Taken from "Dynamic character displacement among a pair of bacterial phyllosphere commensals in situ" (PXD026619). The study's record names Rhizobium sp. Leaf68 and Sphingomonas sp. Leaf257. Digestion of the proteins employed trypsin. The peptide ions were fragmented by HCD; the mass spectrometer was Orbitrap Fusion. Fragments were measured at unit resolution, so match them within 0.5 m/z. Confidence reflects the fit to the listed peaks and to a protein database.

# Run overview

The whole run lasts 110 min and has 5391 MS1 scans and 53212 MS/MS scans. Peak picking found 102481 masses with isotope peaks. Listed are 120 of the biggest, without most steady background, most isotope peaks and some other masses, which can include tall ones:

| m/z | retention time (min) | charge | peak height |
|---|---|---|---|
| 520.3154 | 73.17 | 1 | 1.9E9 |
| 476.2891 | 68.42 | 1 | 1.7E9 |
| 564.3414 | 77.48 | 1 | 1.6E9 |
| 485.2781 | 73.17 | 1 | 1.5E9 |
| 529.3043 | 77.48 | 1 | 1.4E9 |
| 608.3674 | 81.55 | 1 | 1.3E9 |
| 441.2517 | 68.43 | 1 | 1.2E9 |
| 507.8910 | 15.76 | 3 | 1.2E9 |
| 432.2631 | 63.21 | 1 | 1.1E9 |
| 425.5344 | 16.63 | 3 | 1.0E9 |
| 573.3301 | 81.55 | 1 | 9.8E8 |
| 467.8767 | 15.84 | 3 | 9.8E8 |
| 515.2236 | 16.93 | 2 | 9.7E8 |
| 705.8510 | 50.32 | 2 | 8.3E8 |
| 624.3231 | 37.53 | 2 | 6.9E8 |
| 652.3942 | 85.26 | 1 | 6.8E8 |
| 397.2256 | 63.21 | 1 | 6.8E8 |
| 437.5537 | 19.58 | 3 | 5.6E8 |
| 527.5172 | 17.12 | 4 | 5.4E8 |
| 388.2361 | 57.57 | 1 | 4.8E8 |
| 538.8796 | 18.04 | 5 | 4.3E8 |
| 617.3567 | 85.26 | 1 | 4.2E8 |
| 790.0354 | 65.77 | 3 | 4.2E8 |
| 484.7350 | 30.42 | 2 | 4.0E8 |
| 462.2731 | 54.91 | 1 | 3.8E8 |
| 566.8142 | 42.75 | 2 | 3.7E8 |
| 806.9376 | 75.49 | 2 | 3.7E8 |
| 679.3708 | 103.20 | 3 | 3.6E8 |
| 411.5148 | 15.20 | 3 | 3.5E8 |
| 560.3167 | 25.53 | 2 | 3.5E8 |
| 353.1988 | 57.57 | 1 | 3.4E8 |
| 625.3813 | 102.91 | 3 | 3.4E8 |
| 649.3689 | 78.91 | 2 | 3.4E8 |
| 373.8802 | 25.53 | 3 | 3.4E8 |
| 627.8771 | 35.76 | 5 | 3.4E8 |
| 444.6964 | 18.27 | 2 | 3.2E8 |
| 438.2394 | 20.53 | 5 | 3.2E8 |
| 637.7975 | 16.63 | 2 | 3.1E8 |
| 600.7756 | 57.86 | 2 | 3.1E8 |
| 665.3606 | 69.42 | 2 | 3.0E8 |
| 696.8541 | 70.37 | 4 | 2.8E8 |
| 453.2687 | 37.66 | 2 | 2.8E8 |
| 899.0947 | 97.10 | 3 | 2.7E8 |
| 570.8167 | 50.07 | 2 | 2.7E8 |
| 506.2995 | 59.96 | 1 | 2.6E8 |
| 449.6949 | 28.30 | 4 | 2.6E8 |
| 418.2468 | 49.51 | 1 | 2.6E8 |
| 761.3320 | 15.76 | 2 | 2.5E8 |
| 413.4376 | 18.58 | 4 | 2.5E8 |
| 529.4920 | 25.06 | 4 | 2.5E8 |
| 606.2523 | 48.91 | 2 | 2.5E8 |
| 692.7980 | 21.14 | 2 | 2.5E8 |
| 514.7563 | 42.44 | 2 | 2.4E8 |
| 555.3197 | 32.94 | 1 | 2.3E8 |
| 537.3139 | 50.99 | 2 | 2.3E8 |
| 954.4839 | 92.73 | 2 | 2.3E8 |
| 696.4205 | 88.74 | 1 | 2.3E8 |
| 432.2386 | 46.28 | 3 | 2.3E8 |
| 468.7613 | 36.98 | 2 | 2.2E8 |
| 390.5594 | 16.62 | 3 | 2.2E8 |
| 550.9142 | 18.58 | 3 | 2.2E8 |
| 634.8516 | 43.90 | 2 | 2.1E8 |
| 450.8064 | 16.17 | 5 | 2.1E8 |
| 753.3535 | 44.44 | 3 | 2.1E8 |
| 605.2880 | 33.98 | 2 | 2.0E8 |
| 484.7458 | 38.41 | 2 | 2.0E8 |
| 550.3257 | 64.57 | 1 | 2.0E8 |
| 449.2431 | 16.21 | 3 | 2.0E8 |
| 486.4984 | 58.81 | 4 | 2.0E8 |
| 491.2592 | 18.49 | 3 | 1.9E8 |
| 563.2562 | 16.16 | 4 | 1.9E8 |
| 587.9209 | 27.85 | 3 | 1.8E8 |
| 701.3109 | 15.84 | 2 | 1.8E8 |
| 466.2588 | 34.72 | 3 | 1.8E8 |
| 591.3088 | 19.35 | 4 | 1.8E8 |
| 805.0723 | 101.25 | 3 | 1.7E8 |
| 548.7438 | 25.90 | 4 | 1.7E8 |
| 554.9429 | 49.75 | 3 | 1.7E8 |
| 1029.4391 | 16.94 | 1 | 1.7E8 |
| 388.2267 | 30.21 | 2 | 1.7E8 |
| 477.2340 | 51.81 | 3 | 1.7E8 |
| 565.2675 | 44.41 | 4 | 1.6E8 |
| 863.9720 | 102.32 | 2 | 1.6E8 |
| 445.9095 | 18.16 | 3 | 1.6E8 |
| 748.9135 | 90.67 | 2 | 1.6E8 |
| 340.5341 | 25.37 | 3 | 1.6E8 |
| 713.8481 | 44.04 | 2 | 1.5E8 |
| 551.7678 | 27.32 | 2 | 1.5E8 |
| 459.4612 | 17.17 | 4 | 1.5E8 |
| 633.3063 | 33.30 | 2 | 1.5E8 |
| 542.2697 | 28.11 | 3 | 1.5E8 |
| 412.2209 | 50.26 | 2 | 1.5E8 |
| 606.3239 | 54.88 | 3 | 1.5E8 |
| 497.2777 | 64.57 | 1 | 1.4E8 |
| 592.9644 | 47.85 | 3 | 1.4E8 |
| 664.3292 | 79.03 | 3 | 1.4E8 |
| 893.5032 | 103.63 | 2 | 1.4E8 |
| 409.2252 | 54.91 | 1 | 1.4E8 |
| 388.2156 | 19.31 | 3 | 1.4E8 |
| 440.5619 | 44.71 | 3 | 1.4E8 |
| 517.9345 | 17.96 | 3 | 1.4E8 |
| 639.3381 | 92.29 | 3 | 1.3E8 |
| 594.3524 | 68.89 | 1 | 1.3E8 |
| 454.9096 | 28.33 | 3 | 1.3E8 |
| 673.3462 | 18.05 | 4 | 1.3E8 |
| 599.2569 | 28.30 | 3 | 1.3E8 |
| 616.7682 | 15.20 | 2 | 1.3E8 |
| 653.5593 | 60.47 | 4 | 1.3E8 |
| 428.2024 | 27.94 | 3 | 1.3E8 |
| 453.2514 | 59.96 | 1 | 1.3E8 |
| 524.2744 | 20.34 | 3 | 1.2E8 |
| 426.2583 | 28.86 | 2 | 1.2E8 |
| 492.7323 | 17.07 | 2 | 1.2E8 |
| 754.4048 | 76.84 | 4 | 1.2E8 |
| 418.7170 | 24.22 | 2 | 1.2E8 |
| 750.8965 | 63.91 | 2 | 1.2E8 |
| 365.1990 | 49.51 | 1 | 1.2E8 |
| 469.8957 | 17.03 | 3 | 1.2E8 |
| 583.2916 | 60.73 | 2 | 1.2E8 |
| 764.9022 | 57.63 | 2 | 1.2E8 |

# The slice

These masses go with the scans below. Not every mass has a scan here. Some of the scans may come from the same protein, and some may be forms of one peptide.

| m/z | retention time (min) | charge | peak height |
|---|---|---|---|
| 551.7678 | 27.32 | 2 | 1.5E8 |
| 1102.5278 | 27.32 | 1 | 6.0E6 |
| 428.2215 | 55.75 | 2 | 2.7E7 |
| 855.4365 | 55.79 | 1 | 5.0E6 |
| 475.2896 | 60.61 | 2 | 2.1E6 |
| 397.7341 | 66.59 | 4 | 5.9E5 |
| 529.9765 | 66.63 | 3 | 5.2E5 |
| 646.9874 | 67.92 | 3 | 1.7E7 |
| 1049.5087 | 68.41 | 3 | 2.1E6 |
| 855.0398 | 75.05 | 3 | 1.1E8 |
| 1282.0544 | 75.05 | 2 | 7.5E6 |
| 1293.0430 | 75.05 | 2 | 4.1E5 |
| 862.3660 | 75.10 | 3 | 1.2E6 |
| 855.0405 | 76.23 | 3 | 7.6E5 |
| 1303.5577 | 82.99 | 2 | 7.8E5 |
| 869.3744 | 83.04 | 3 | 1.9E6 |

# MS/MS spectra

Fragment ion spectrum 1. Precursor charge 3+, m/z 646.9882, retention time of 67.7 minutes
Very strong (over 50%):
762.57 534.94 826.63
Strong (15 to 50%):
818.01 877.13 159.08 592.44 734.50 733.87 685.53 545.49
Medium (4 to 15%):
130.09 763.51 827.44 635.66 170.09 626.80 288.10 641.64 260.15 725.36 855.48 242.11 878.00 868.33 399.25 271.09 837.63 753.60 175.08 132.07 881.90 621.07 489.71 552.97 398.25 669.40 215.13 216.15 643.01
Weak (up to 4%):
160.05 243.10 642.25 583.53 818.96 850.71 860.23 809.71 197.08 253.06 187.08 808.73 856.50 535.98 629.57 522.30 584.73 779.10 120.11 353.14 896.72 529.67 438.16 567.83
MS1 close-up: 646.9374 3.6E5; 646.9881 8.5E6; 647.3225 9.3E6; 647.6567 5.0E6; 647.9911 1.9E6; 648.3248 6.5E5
Sequences that fit: {"WTQGPSVDGRGEFTVFR": "confident"}
Peak annotations:
  175.08 y1
  522.30 y4
  669.40 y5
  855.48 y7
  534.94 y9(2+)
  592.44 y10(2+)
  685.53 y12(2+)
  733.87 y13(2+)
  762.57 y14(2+)
  826.63 y15(2+)
  877.13 y16(2+)
  288.10 b2
  635.66 b12(2+)
  545.49 y15-H2O(3+)
  398.25 b3-H2O
  626.80 b12-H2O(2+)
  260.15 a2
  120.11 immonium F
  159.08 immonium W
  856.50 y7 isotope

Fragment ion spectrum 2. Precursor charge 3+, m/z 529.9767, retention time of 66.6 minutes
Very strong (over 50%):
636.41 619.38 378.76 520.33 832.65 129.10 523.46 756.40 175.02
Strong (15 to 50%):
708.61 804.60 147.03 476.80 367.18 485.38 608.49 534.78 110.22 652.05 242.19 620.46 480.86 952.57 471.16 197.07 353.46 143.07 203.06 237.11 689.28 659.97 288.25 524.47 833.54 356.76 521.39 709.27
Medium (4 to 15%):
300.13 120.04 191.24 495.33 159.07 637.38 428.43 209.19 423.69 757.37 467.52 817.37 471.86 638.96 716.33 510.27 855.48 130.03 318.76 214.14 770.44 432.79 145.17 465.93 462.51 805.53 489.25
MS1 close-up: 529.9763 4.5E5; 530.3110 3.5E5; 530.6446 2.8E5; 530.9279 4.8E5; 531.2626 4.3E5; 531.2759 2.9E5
Sequences that fit: {"GRVPLLPVHVMVDR": "confident"}
Peak annotations:
  175.02 y1
  520.33 y4
  619.38 y5
  756.40 y6
  378.76 y6(2+)
  855.48 y7
  428.43 y7(2+)
  952.57 y8
  476.80 y8(2+)
  214.14 b2
  523.46 b5
  636.41 b6
  318.76 b6(2+)
  367.18 b7(2+)
  832.65 b8
  485.38 b9(2+)
  608.49 a6
  110.22 immonium H
  521.39 y4 isotope
  524.47 b5 isotope
  620.46 y5 isotope
  637.38 b6 isotope
  757.37 y6 isotope
  833.54 b8 isotope

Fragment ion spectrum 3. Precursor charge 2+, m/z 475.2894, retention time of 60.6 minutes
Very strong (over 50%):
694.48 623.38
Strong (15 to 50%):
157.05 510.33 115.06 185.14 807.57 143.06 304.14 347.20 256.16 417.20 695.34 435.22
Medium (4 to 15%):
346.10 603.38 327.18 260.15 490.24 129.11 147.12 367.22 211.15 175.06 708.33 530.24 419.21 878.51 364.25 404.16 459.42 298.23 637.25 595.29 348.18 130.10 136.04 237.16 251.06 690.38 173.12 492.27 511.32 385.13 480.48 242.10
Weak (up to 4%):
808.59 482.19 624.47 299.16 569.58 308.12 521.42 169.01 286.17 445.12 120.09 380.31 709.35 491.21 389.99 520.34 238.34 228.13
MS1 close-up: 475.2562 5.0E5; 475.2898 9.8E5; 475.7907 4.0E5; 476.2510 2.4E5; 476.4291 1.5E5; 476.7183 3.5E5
Sequences that fit: {"AAIAIYSLK": "confident"}
Peak annotations:
  147.12 y1
  260.15 y2
  347.20 y3
  510.33 y4
  623.38 y5
  694.48 y6
  807.57 y7
  878.51 y8
  143.06 b2
  256.16 b3
  327.18 b4
  603.38 b6
  690.38 b7
  129.11 y1-H2O
  492.27 y4-H2O
  115.06 a2
  228.13 a3
  136.04 immonium Y
  511.32 y4 isotope
  624.47 y5 isotope
  695.34 y6 isotope
  808.59 y7 isotope

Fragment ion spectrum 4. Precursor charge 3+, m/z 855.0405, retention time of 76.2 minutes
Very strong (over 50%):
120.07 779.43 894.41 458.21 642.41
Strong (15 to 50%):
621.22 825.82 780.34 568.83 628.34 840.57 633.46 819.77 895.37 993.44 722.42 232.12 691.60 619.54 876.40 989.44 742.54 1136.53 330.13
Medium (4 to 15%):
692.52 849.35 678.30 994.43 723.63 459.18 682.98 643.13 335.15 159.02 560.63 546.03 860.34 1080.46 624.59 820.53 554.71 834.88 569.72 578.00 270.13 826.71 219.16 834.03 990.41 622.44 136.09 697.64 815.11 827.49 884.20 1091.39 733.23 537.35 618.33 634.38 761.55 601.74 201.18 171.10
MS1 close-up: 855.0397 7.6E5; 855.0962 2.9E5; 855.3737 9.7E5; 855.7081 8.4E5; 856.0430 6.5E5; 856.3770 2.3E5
Sequences that fit: {"ESQDHNYDFFVTSVDGTYPEGR": "confident"}
Peak annotations:
  232.12 y2
  458.21 y4
  621.22 y5
  722.42 y6
  779.43 y7
  894.41 y8
  993.44 y9
  1080.46 y10
  989.44 b8
  1136.53 b9
  568.83 b9(2+)
  642.41 b10(2+)
  742.54 b12(2+)
  876.40 y8-H2O
  682.98 b11-H2O(2+)
  849.35 prec-H2O(3+)
  120.07 immonium F
  136.09 immonium Y
  459.18 y4 isotope
  780.34 y7 isotope
  895.37 y8 isotope
  990.41 b8 isotope
  994.43 y9 isotope

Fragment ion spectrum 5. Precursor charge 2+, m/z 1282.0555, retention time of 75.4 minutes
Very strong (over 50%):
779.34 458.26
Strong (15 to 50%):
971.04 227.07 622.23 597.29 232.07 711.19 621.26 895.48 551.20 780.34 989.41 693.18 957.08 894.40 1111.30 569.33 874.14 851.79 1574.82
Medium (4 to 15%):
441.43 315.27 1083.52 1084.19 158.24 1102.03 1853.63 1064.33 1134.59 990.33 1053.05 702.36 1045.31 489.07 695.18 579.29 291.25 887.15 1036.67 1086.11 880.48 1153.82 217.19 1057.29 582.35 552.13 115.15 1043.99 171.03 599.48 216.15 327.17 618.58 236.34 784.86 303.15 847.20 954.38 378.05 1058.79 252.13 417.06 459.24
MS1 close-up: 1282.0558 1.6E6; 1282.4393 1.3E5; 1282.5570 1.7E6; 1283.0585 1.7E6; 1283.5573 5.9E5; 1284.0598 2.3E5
The same neutral mass as scan 4, in a different charge state. Shared peaks include that scan's b8, y2, y4, y5, y7 and y8.
Sequences that fit: {"ESQDHNYDFFVTSVDGTYPEGR": "confident"}
Peak annotations:
  232.07 y2
  458.26 y4
  621.26 y5
  779.34 y7
  894.40 y8
  1574.82 y14
  217.19 b2
  597.29 b5
  711.19 b6
  874.14 b7
  989.41 b8
  1102.03 b19(2+)
  327.17 b3-H2O
  579.29 b5-H2O
  693.18 b6-H2O
  971.04 b8-H2O
  569.33 a5
  459.24 y4 isotope
  780.34 y7 isotope
  990.33 b8 isotope

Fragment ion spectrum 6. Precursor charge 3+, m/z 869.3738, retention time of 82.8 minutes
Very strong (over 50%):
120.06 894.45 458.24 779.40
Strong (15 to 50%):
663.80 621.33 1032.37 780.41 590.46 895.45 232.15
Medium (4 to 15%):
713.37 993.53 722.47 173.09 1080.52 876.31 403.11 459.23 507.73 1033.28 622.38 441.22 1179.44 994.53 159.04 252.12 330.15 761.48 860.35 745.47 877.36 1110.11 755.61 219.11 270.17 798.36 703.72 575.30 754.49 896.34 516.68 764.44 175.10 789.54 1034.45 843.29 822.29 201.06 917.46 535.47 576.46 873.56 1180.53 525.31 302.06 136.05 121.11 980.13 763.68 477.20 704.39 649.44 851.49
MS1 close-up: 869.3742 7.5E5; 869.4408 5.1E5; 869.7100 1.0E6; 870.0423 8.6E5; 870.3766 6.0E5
Relative to scan 4, the neutral mass is about 43.00 Da heavier. The peaks in common include that scan's y2, y4, y5, y6, y7, y8, y9 and y10. Moved by the same mass, divided by the ion's charge: that scan's b8 to 1032.37, b9 to 1179.44, b9(2+) to 590.46, b10(2+) to 663.80.
Sequences that fit: {"(carb)-ESQDHNYDFFVTSVDGTYPEGR": "leaning"}
Peak annotations:
  175.10 y1
  232.15 y2
  458.24 y4
  621.33 y5
  722.47 y6
  779.40 y7
  894.45 y8
  993.53 y9
  1080.52 y10
  1110.11 y19(2+)
  173.09 b1
  252.12 b4(2+)
  917.46 b7
  1032.37 b8
  516.68 b8(2+)
  1179.44 b9
  590.46 b9(2+)
  663.80 b10(2+)
  713.37 b11(2+)
  441.22 y4-NH3
  761.48 y7-H2O
  798.36 b13-H2O(2+)
  120.06 immonium F
  136.05 immonium Y
  622.38 y5 isotope
  780.41 y7 isotope
  895.45 y8 isotope
  994.53 y9 isotope
  1033.28 b8 isotope
  1180.53 b9 isotope

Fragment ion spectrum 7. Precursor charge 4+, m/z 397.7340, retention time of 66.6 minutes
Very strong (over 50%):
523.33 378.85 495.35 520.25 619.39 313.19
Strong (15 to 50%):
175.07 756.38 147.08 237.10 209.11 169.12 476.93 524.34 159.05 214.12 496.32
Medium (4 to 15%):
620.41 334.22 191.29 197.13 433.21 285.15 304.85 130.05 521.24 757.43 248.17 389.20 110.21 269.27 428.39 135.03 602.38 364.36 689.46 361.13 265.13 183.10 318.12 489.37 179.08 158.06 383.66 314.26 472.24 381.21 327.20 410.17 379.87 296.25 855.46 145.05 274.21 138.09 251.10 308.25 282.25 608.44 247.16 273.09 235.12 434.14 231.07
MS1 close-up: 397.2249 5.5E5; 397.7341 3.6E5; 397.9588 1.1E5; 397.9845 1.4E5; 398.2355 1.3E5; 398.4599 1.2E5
Same neutral mass as scan 2, at another charge and at about the same time. Shared peaks include that scan's y1, y4, y5, y6, y6(2+), y7, y7(2+) and y8(2+).
Sequences that fit: {"GRVPLLPVHVMVDR": "confident"}
Peak annotations:
  175.07 y1
  389.20 y3
  520.25 y4
  619.39 y5
  756.38 y6
  378.85 y6(2+)
  855.46 y7
  428.39 y7(2+)
  476.93 y8(2+)
  214.12 b2
  313.19 b3
  410.17 b4
  523.33 b5
  158.06 y1-NH3
  273.09 y2-NH3
  197.13 b2-NH3
  296.25 b3-NH3
  285.15 a3
  495.35 a5
  608.44 a6
  110.21 immonium H
  521.24 y4 isotope
  524.34 b5 isotope
  620.41 y5 isotope
  757.43 y6 isotope

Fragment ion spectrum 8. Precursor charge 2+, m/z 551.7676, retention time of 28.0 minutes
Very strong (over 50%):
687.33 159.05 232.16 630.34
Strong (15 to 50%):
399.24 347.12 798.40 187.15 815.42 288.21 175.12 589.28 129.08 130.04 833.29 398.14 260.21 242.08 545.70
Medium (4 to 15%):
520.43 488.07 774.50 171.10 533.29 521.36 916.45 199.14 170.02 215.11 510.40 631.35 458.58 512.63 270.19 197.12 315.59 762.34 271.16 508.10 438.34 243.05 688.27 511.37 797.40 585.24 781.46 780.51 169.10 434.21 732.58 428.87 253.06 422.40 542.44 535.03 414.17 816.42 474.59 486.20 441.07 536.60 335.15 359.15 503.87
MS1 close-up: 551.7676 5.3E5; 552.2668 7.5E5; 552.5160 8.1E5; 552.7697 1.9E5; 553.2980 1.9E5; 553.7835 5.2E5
Sequences that fit: {"WTQGPSVDGR": "confident"}
Peak annotations:
  175.12 y1
  232.16 y2
  347.12 y3
  533.29 y5
  630.34 y6
  687.33 y7
  815.42 y8
  916.45 y9
  288.21 b2
  215.11 y2-NH3
  797.40 y8-H2O
  798.40 y8-NH3
  270.19 b2-H2O
  398.14 b3-H2O
  260.21 a2
  399.24 b3-NH3 or y8-H2O(2+)
  631.35 y6 isotope
  688.27 y7 isotope
  816.42 y8 isotope

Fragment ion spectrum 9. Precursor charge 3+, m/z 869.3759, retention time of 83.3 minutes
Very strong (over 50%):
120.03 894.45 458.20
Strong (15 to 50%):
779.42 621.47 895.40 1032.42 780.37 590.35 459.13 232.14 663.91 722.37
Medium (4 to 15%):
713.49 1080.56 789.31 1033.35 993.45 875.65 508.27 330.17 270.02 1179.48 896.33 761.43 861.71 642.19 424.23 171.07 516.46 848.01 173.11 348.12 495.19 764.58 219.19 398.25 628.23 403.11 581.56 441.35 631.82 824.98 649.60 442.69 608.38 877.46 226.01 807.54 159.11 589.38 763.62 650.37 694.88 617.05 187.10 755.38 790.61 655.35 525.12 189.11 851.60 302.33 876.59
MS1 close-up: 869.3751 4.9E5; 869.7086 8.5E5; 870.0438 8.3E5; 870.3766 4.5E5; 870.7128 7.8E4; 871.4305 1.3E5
Relative to scan 4, this peptide measures about 43.01 Da heavier. Shared peaks include scan 4's y2, y4, y5, y6, y7, y8 and y10. Shifted by that mass, divided by the ion's charge: scan 4's b8 to 1032.42, b9 to 1179.48, b9(2+) to 590.35, b10(2+) to 663.91.
Sequences that fit: {"(carb)-ESQDHNYDFFVTSVDGTYPEGR": "tentative"}
Peak annotations:
  232.14 y2
  458.20 y4
  621.47 y5
  722.37 y6
  779.42 y7
  894.45 y8
  1080.56 y10
  173.11 b1
  1032.42 b8
  1179.48 b9
  590.35 b9(2+)
  663.91 b10(2+)
  713.49 b11(2+)
  807.54 b13(2+)
  441.35 y4-NH3
  761.43 y7-H2O
  877.46 y8-NH3
  631.82 y12-H2O(2+)
  848.01 b14-H2O(2+)
  993.45 y9 or b17(2+)
  120.03 immonium F
  459.13 y4 isotope
  780.37 y7 isotope
  895.40 y8 isotope
  1033.35 b8 isotope

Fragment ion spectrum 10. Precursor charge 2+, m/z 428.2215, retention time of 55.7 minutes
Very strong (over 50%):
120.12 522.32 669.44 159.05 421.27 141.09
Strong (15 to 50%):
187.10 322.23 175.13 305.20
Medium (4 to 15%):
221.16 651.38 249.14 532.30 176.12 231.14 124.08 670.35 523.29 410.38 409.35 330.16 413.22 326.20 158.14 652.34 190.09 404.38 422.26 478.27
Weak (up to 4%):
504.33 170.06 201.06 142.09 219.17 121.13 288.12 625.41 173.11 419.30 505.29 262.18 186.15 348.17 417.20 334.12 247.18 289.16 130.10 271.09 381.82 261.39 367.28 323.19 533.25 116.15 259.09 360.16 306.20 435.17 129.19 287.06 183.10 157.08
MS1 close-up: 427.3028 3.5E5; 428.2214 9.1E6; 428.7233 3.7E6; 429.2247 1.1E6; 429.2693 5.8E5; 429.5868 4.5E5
Against scan 1, this peptide measures about 1083.51 Da lighter. Recurring here: that scan's y1, y4 and y5.
Sequences that fit: {"GEFTVFR": "fairly confident"}
Peak annotations:
  175.13 y1
  322.23 y2
  421.27 y3
  522.32 y4
  669.44 y5
  187.10 b2
  334.12 b3
  435.17 b4
  158.14 y1-NH3
  305.20 y2-NH3
  504.33 y4-H2O
  651.38 y5-H2O
  417.20 b4-H2O
  159.05 a2
  120.12 immonium F
  422.26 y3 isotope
  523.29 y4 isotope
  670.35 y5 isotope

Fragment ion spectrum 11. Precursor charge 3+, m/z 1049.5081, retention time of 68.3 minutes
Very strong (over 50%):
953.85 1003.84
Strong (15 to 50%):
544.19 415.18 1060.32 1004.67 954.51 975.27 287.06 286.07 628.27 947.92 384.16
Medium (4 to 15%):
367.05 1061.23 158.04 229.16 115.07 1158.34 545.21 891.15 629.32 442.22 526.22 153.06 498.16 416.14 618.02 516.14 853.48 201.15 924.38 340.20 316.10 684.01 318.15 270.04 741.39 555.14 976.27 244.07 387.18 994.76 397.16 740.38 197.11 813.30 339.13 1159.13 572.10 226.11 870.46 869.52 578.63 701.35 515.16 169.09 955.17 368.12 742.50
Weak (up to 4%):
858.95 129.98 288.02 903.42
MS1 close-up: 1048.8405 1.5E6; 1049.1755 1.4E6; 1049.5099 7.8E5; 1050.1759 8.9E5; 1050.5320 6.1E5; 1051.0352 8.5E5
Sequences that fit: {"(carb)-NEPMGEEPVLGPARPDSSAQAEQIGEKPVA": "doubtful"}
Peak annotations:
  286.07 y3
  158.04 b1
  287.06 b2
  384.16 b3
  515.16 b4
  572.10 b5
  701.35 b6
  953.85 b18(2+)
  397.16 y4-NH3
  526.22 y5-NH3
  270.04 b2-NH3
  367.05 b3-NH3
  498.16 b4-NH3
  555.14 b5-NH3
  813.30 b7-NH3
  129.98 a1
  544.19 a5
  368.12 b3-NH3 isotope

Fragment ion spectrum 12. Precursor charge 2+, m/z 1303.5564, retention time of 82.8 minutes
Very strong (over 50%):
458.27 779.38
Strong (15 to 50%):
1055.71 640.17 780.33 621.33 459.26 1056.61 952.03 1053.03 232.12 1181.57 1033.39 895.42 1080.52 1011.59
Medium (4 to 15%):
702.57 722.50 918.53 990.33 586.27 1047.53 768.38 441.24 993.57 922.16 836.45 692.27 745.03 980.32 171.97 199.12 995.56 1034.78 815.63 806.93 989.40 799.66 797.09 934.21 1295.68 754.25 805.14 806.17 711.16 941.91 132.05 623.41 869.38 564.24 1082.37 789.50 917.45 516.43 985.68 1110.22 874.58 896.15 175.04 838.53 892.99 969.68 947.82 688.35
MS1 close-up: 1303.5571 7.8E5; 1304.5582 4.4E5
Against scan 4, the neutral mass is about 43.00 Da heavier. Shared peaks include scan 4's y4, y5, y6, y7, y9 and y10.
Sequences that fit: {"(carb)-ESQDHNYDFFVTSVDGTYPEGR": "tentative"}
Peak annotations:
  175.04 y1
  458.27 y4
  621.33 y5
  722.50 y6
  779.38 y7
  993.57 y9
  1080.52 y10
  1181.57 y11
  1110.22 y19(2+)
  640.17 b5
  754.25 b6
  917.45 b7
  441.24 y4-NH3
  232.12 y2 or a2
  459.26 y4 isotope
  780.33 y7 isotope

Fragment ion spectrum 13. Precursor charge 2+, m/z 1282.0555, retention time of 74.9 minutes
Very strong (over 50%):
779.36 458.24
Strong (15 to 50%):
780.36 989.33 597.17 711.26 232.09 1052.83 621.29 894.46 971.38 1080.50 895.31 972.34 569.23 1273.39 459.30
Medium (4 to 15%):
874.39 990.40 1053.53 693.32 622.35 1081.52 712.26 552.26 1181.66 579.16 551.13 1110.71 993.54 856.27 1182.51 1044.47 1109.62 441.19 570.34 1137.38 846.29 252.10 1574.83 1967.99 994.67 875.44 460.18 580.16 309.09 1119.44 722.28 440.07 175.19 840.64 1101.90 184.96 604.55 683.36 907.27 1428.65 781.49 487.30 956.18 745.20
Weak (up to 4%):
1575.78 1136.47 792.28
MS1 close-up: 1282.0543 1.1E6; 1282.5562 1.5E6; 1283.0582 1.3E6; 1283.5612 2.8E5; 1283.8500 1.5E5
The same precursor as scan 5 and at about the same time. Recurring here: scan 5's b7, b8, y2, y4, y5, y7, y8 and y14.
Sequences that fit: {"ESQDHNYDFFVTSVDGTYPEGR": "confident"}
Peak annotations:
  175.19 y1
  232.09 y2
  458.24 y4
  621.29 y5
  722.28 y6
  779.36 y7
  894.46 y8
  993.54 y9
  1080.50 y10
  1181.66 y11
  1574.83 y14
  1052.83 y18(2+)
  460.18 b4
  597.17 b5
  711.26 b6
  874.39 b7
  989.33 b8
  1136.47 b9
  1053.53 b18(2+)
  441.19 y4-NH3
  579.16 b5-H2O
  693.32 b6-H2O
  856.27 b7-H2O
  971.38 b8-H2O
  1119.44 b9-NH3
  569.23 a5
  683.36 a6
  846.29 a7
  459.30 y4 isotope
  712.26 b6 isotope
  780.36 y7 isotope
  875.44 b7 isotope
  990.40 b8 isotope
  994.67 y9 isotope
  1081.52 y10 isotope
  1182.51 y11 isotope
  1575.78 y14 isotope

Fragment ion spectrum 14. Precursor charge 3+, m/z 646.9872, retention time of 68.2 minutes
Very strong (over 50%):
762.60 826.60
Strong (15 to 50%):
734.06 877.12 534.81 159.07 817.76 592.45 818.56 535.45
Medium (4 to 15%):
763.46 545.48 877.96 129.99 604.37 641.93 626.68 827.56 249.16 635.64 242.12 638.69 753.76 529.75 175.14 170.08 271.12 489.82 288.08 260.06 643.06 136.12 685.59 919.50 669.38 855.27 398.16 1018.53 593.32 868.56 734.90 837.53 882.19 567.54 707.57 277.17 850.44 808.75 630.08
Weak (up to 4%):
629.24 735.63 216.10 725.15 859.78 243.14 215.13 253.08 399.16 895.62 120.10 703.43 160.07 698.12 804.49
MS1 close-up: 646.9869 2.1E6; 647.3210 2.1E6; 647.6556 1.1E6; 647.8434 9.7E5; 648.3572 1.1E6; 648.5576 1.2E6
The same precursor as scan 1 and at about the same time. Recurring here: scan 1's y5, y9(2+), y10(2+), y12(2+), y13(2+), y14(2+), y15(2+) and y16(2+).
Sequences that fit: {"WTQGPSVDGRGEFTVFR": "confident"}
Peak annotations:
  175.14 y1
  669.38 y5
  534.81 y9(2+)
  592.45 y10(2+)
  641.93 y11(2+)
  685.59 y12(2+)
  734.06 y13(2+)
  762.60 y14(2+)
  826.60 y15(2+)
  877.12 y16(2+)
  288.08 b2
  635.64 b12(2+)
  545.48 y15-H2O(3+)
  398.16 b3-H2O
  260.06 a2
  120.10 immonium F
  159.07 immonium W

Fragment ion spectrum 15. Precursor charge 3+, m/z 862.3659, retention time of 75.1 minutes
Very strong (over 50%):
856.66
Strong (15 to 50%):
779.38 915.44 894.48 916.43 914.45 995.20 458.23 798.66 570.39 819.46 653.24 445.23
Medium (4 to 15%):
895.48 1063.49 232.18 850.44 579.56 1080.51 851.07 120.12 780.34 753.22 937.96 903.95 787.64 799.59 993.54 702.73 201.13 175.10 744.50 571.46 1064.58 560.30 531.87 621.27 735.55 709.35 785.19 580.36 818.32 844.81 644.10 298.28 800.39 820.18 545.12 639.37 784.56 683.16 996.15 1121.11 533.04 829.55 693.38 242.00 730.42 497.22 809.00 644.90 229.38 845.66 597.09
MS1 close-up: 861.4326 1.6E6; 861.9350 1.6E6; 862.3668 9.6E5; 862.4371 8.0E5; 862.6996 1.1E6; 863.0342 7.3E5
Compared with scan 4, the neutral mass is about 21.98 Da heavier. Recurring here: that scan's y2, y4, y5, y7, y8, y9 and y10. Moved by the same mass, divided by the ion's charge: that scan's b10(2+) to 653.24, b12(2+) to 753.22.
Sequences that fit: {"ESQDHNYDFFVTSVDGTYPEGR plus a sodium ion in place of a proton (+21.982 Da), site not determined": "fairly confident"}
Peak annotations:
  175.10 y1
  232.18 y2
  458.23 y4
  621.27 y5
  779.38 y7
  894.48 y8
  993.54 y9
  1080.51 y10
  937.96 y16(2+)
  995.20 y17(2+)
  709.35 y18(3+)
  1121.11 y19(2+)
  819.46 y21(3+)
  597.09 b5
  653.24 b10(2+)
  702.73 b11(2+)
  753.22 b12(2+)
  903.95 b15(2+)
  744.50 b12-H2O(2+)
  1063.49 y18(2+) or y10-NH3
  120.12 immonium F
  780.34 y7 isotope
  895.48 y8 isotope

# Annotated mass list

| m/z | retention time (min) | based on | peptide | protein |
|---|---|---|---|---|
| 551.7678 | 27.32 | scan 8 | WTQGPSVDGR | Catalase (A0A7Y7QY17) |
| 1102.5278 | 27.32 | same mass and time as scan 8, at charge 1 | WTQGPSVDGR | Catalase (A0A7Y7QY17) |
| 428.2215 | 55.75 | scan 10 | GEFTVFR | Catalase (A0A7Y7QY17) |
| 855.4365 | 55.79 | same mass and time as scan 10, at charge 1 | GEFTVFR | Catalase (A0A7Y7QY17) |
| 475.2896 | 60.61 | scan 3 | AAIAIYSLK | ParA family protein (A0A7Y7QTY2) |
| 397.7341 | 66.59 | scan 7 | GRVPLLPVHVMVDR | ParA family protein (A0A7Y7QTY2) |
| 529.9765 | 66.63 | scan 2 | GRVPLLPVHVMVDR | ParA family protein (A0A7Y7QTY2) |
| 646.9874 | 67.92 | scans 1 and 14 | WTQGPSVDGRGEFTVFR | Catalase (A0A7Y7QY17) |
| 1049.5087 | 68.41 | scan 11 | (carb)-NEPMGEEPVLGPARPDSSAQAEQIGEKPVA (only a guess) | Catalase (A0A7Y7QY17), if the peptide is right |
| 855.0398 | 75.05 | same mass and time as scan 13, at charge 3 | ESQDHNYDFFVTSVDGTYPEGR | Catalase (A0A7Y7QY17) |
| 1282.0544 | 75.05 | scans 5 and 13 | ESQDHNYDFFVTSVDGTYPEGR | Catalase (A0A7Y7QY17) |
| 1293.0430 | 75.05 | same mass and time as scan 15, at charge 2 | ESQDHNYDFFVTSVDGTYPEGR with a sodium ion in place of a proton (+21.982 Da); the site is not settled | Catalase (A0A7Y7QY17) |
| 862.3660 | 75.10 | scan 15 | ESQDHNYDFFVTSVDGTYPEGR, carrying a sodium ion in place of a proton (+21.982 Da) at an undetermined site | Catalase (A0A7Y7QY17) |
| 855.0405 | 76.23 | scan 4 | ESQDHNYDFFVTSVDGTYPEGR | Catalase (A0A7Y7QY17) |
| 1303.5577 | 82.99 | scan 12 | (carb)-ESQDHNYDFFVTSVDGTYPEGR (uncertain) | Catalase (A0A7Y7QY17), if the peptide is right |
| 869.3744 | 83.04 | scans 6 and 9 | (carb)-ESQDHNYDFFVTSVDGTYPEGR (uncertain) | Catalase (A0A7Y7QY17), if the peptide is right |

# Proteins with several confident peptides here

- Scans 1, 4, 5, 8, 10, 13, 14 and 15: 4 peptides of Catalase (HKX05_01145, A0A7Y7QY17, Sphingomonas sanguinis). These scans cover residues 220-258 of its 288 residues. Scans 6, 9, 11 and 12 may belong here too.
- Scans 2, 3 and 7: 2 peptides of ParA family protein (HKX05_07685, A0A7Y7QTY2, Sphingomonas sanguinis). These scans cover residues 2-10 and 163-176 of its 237 residues.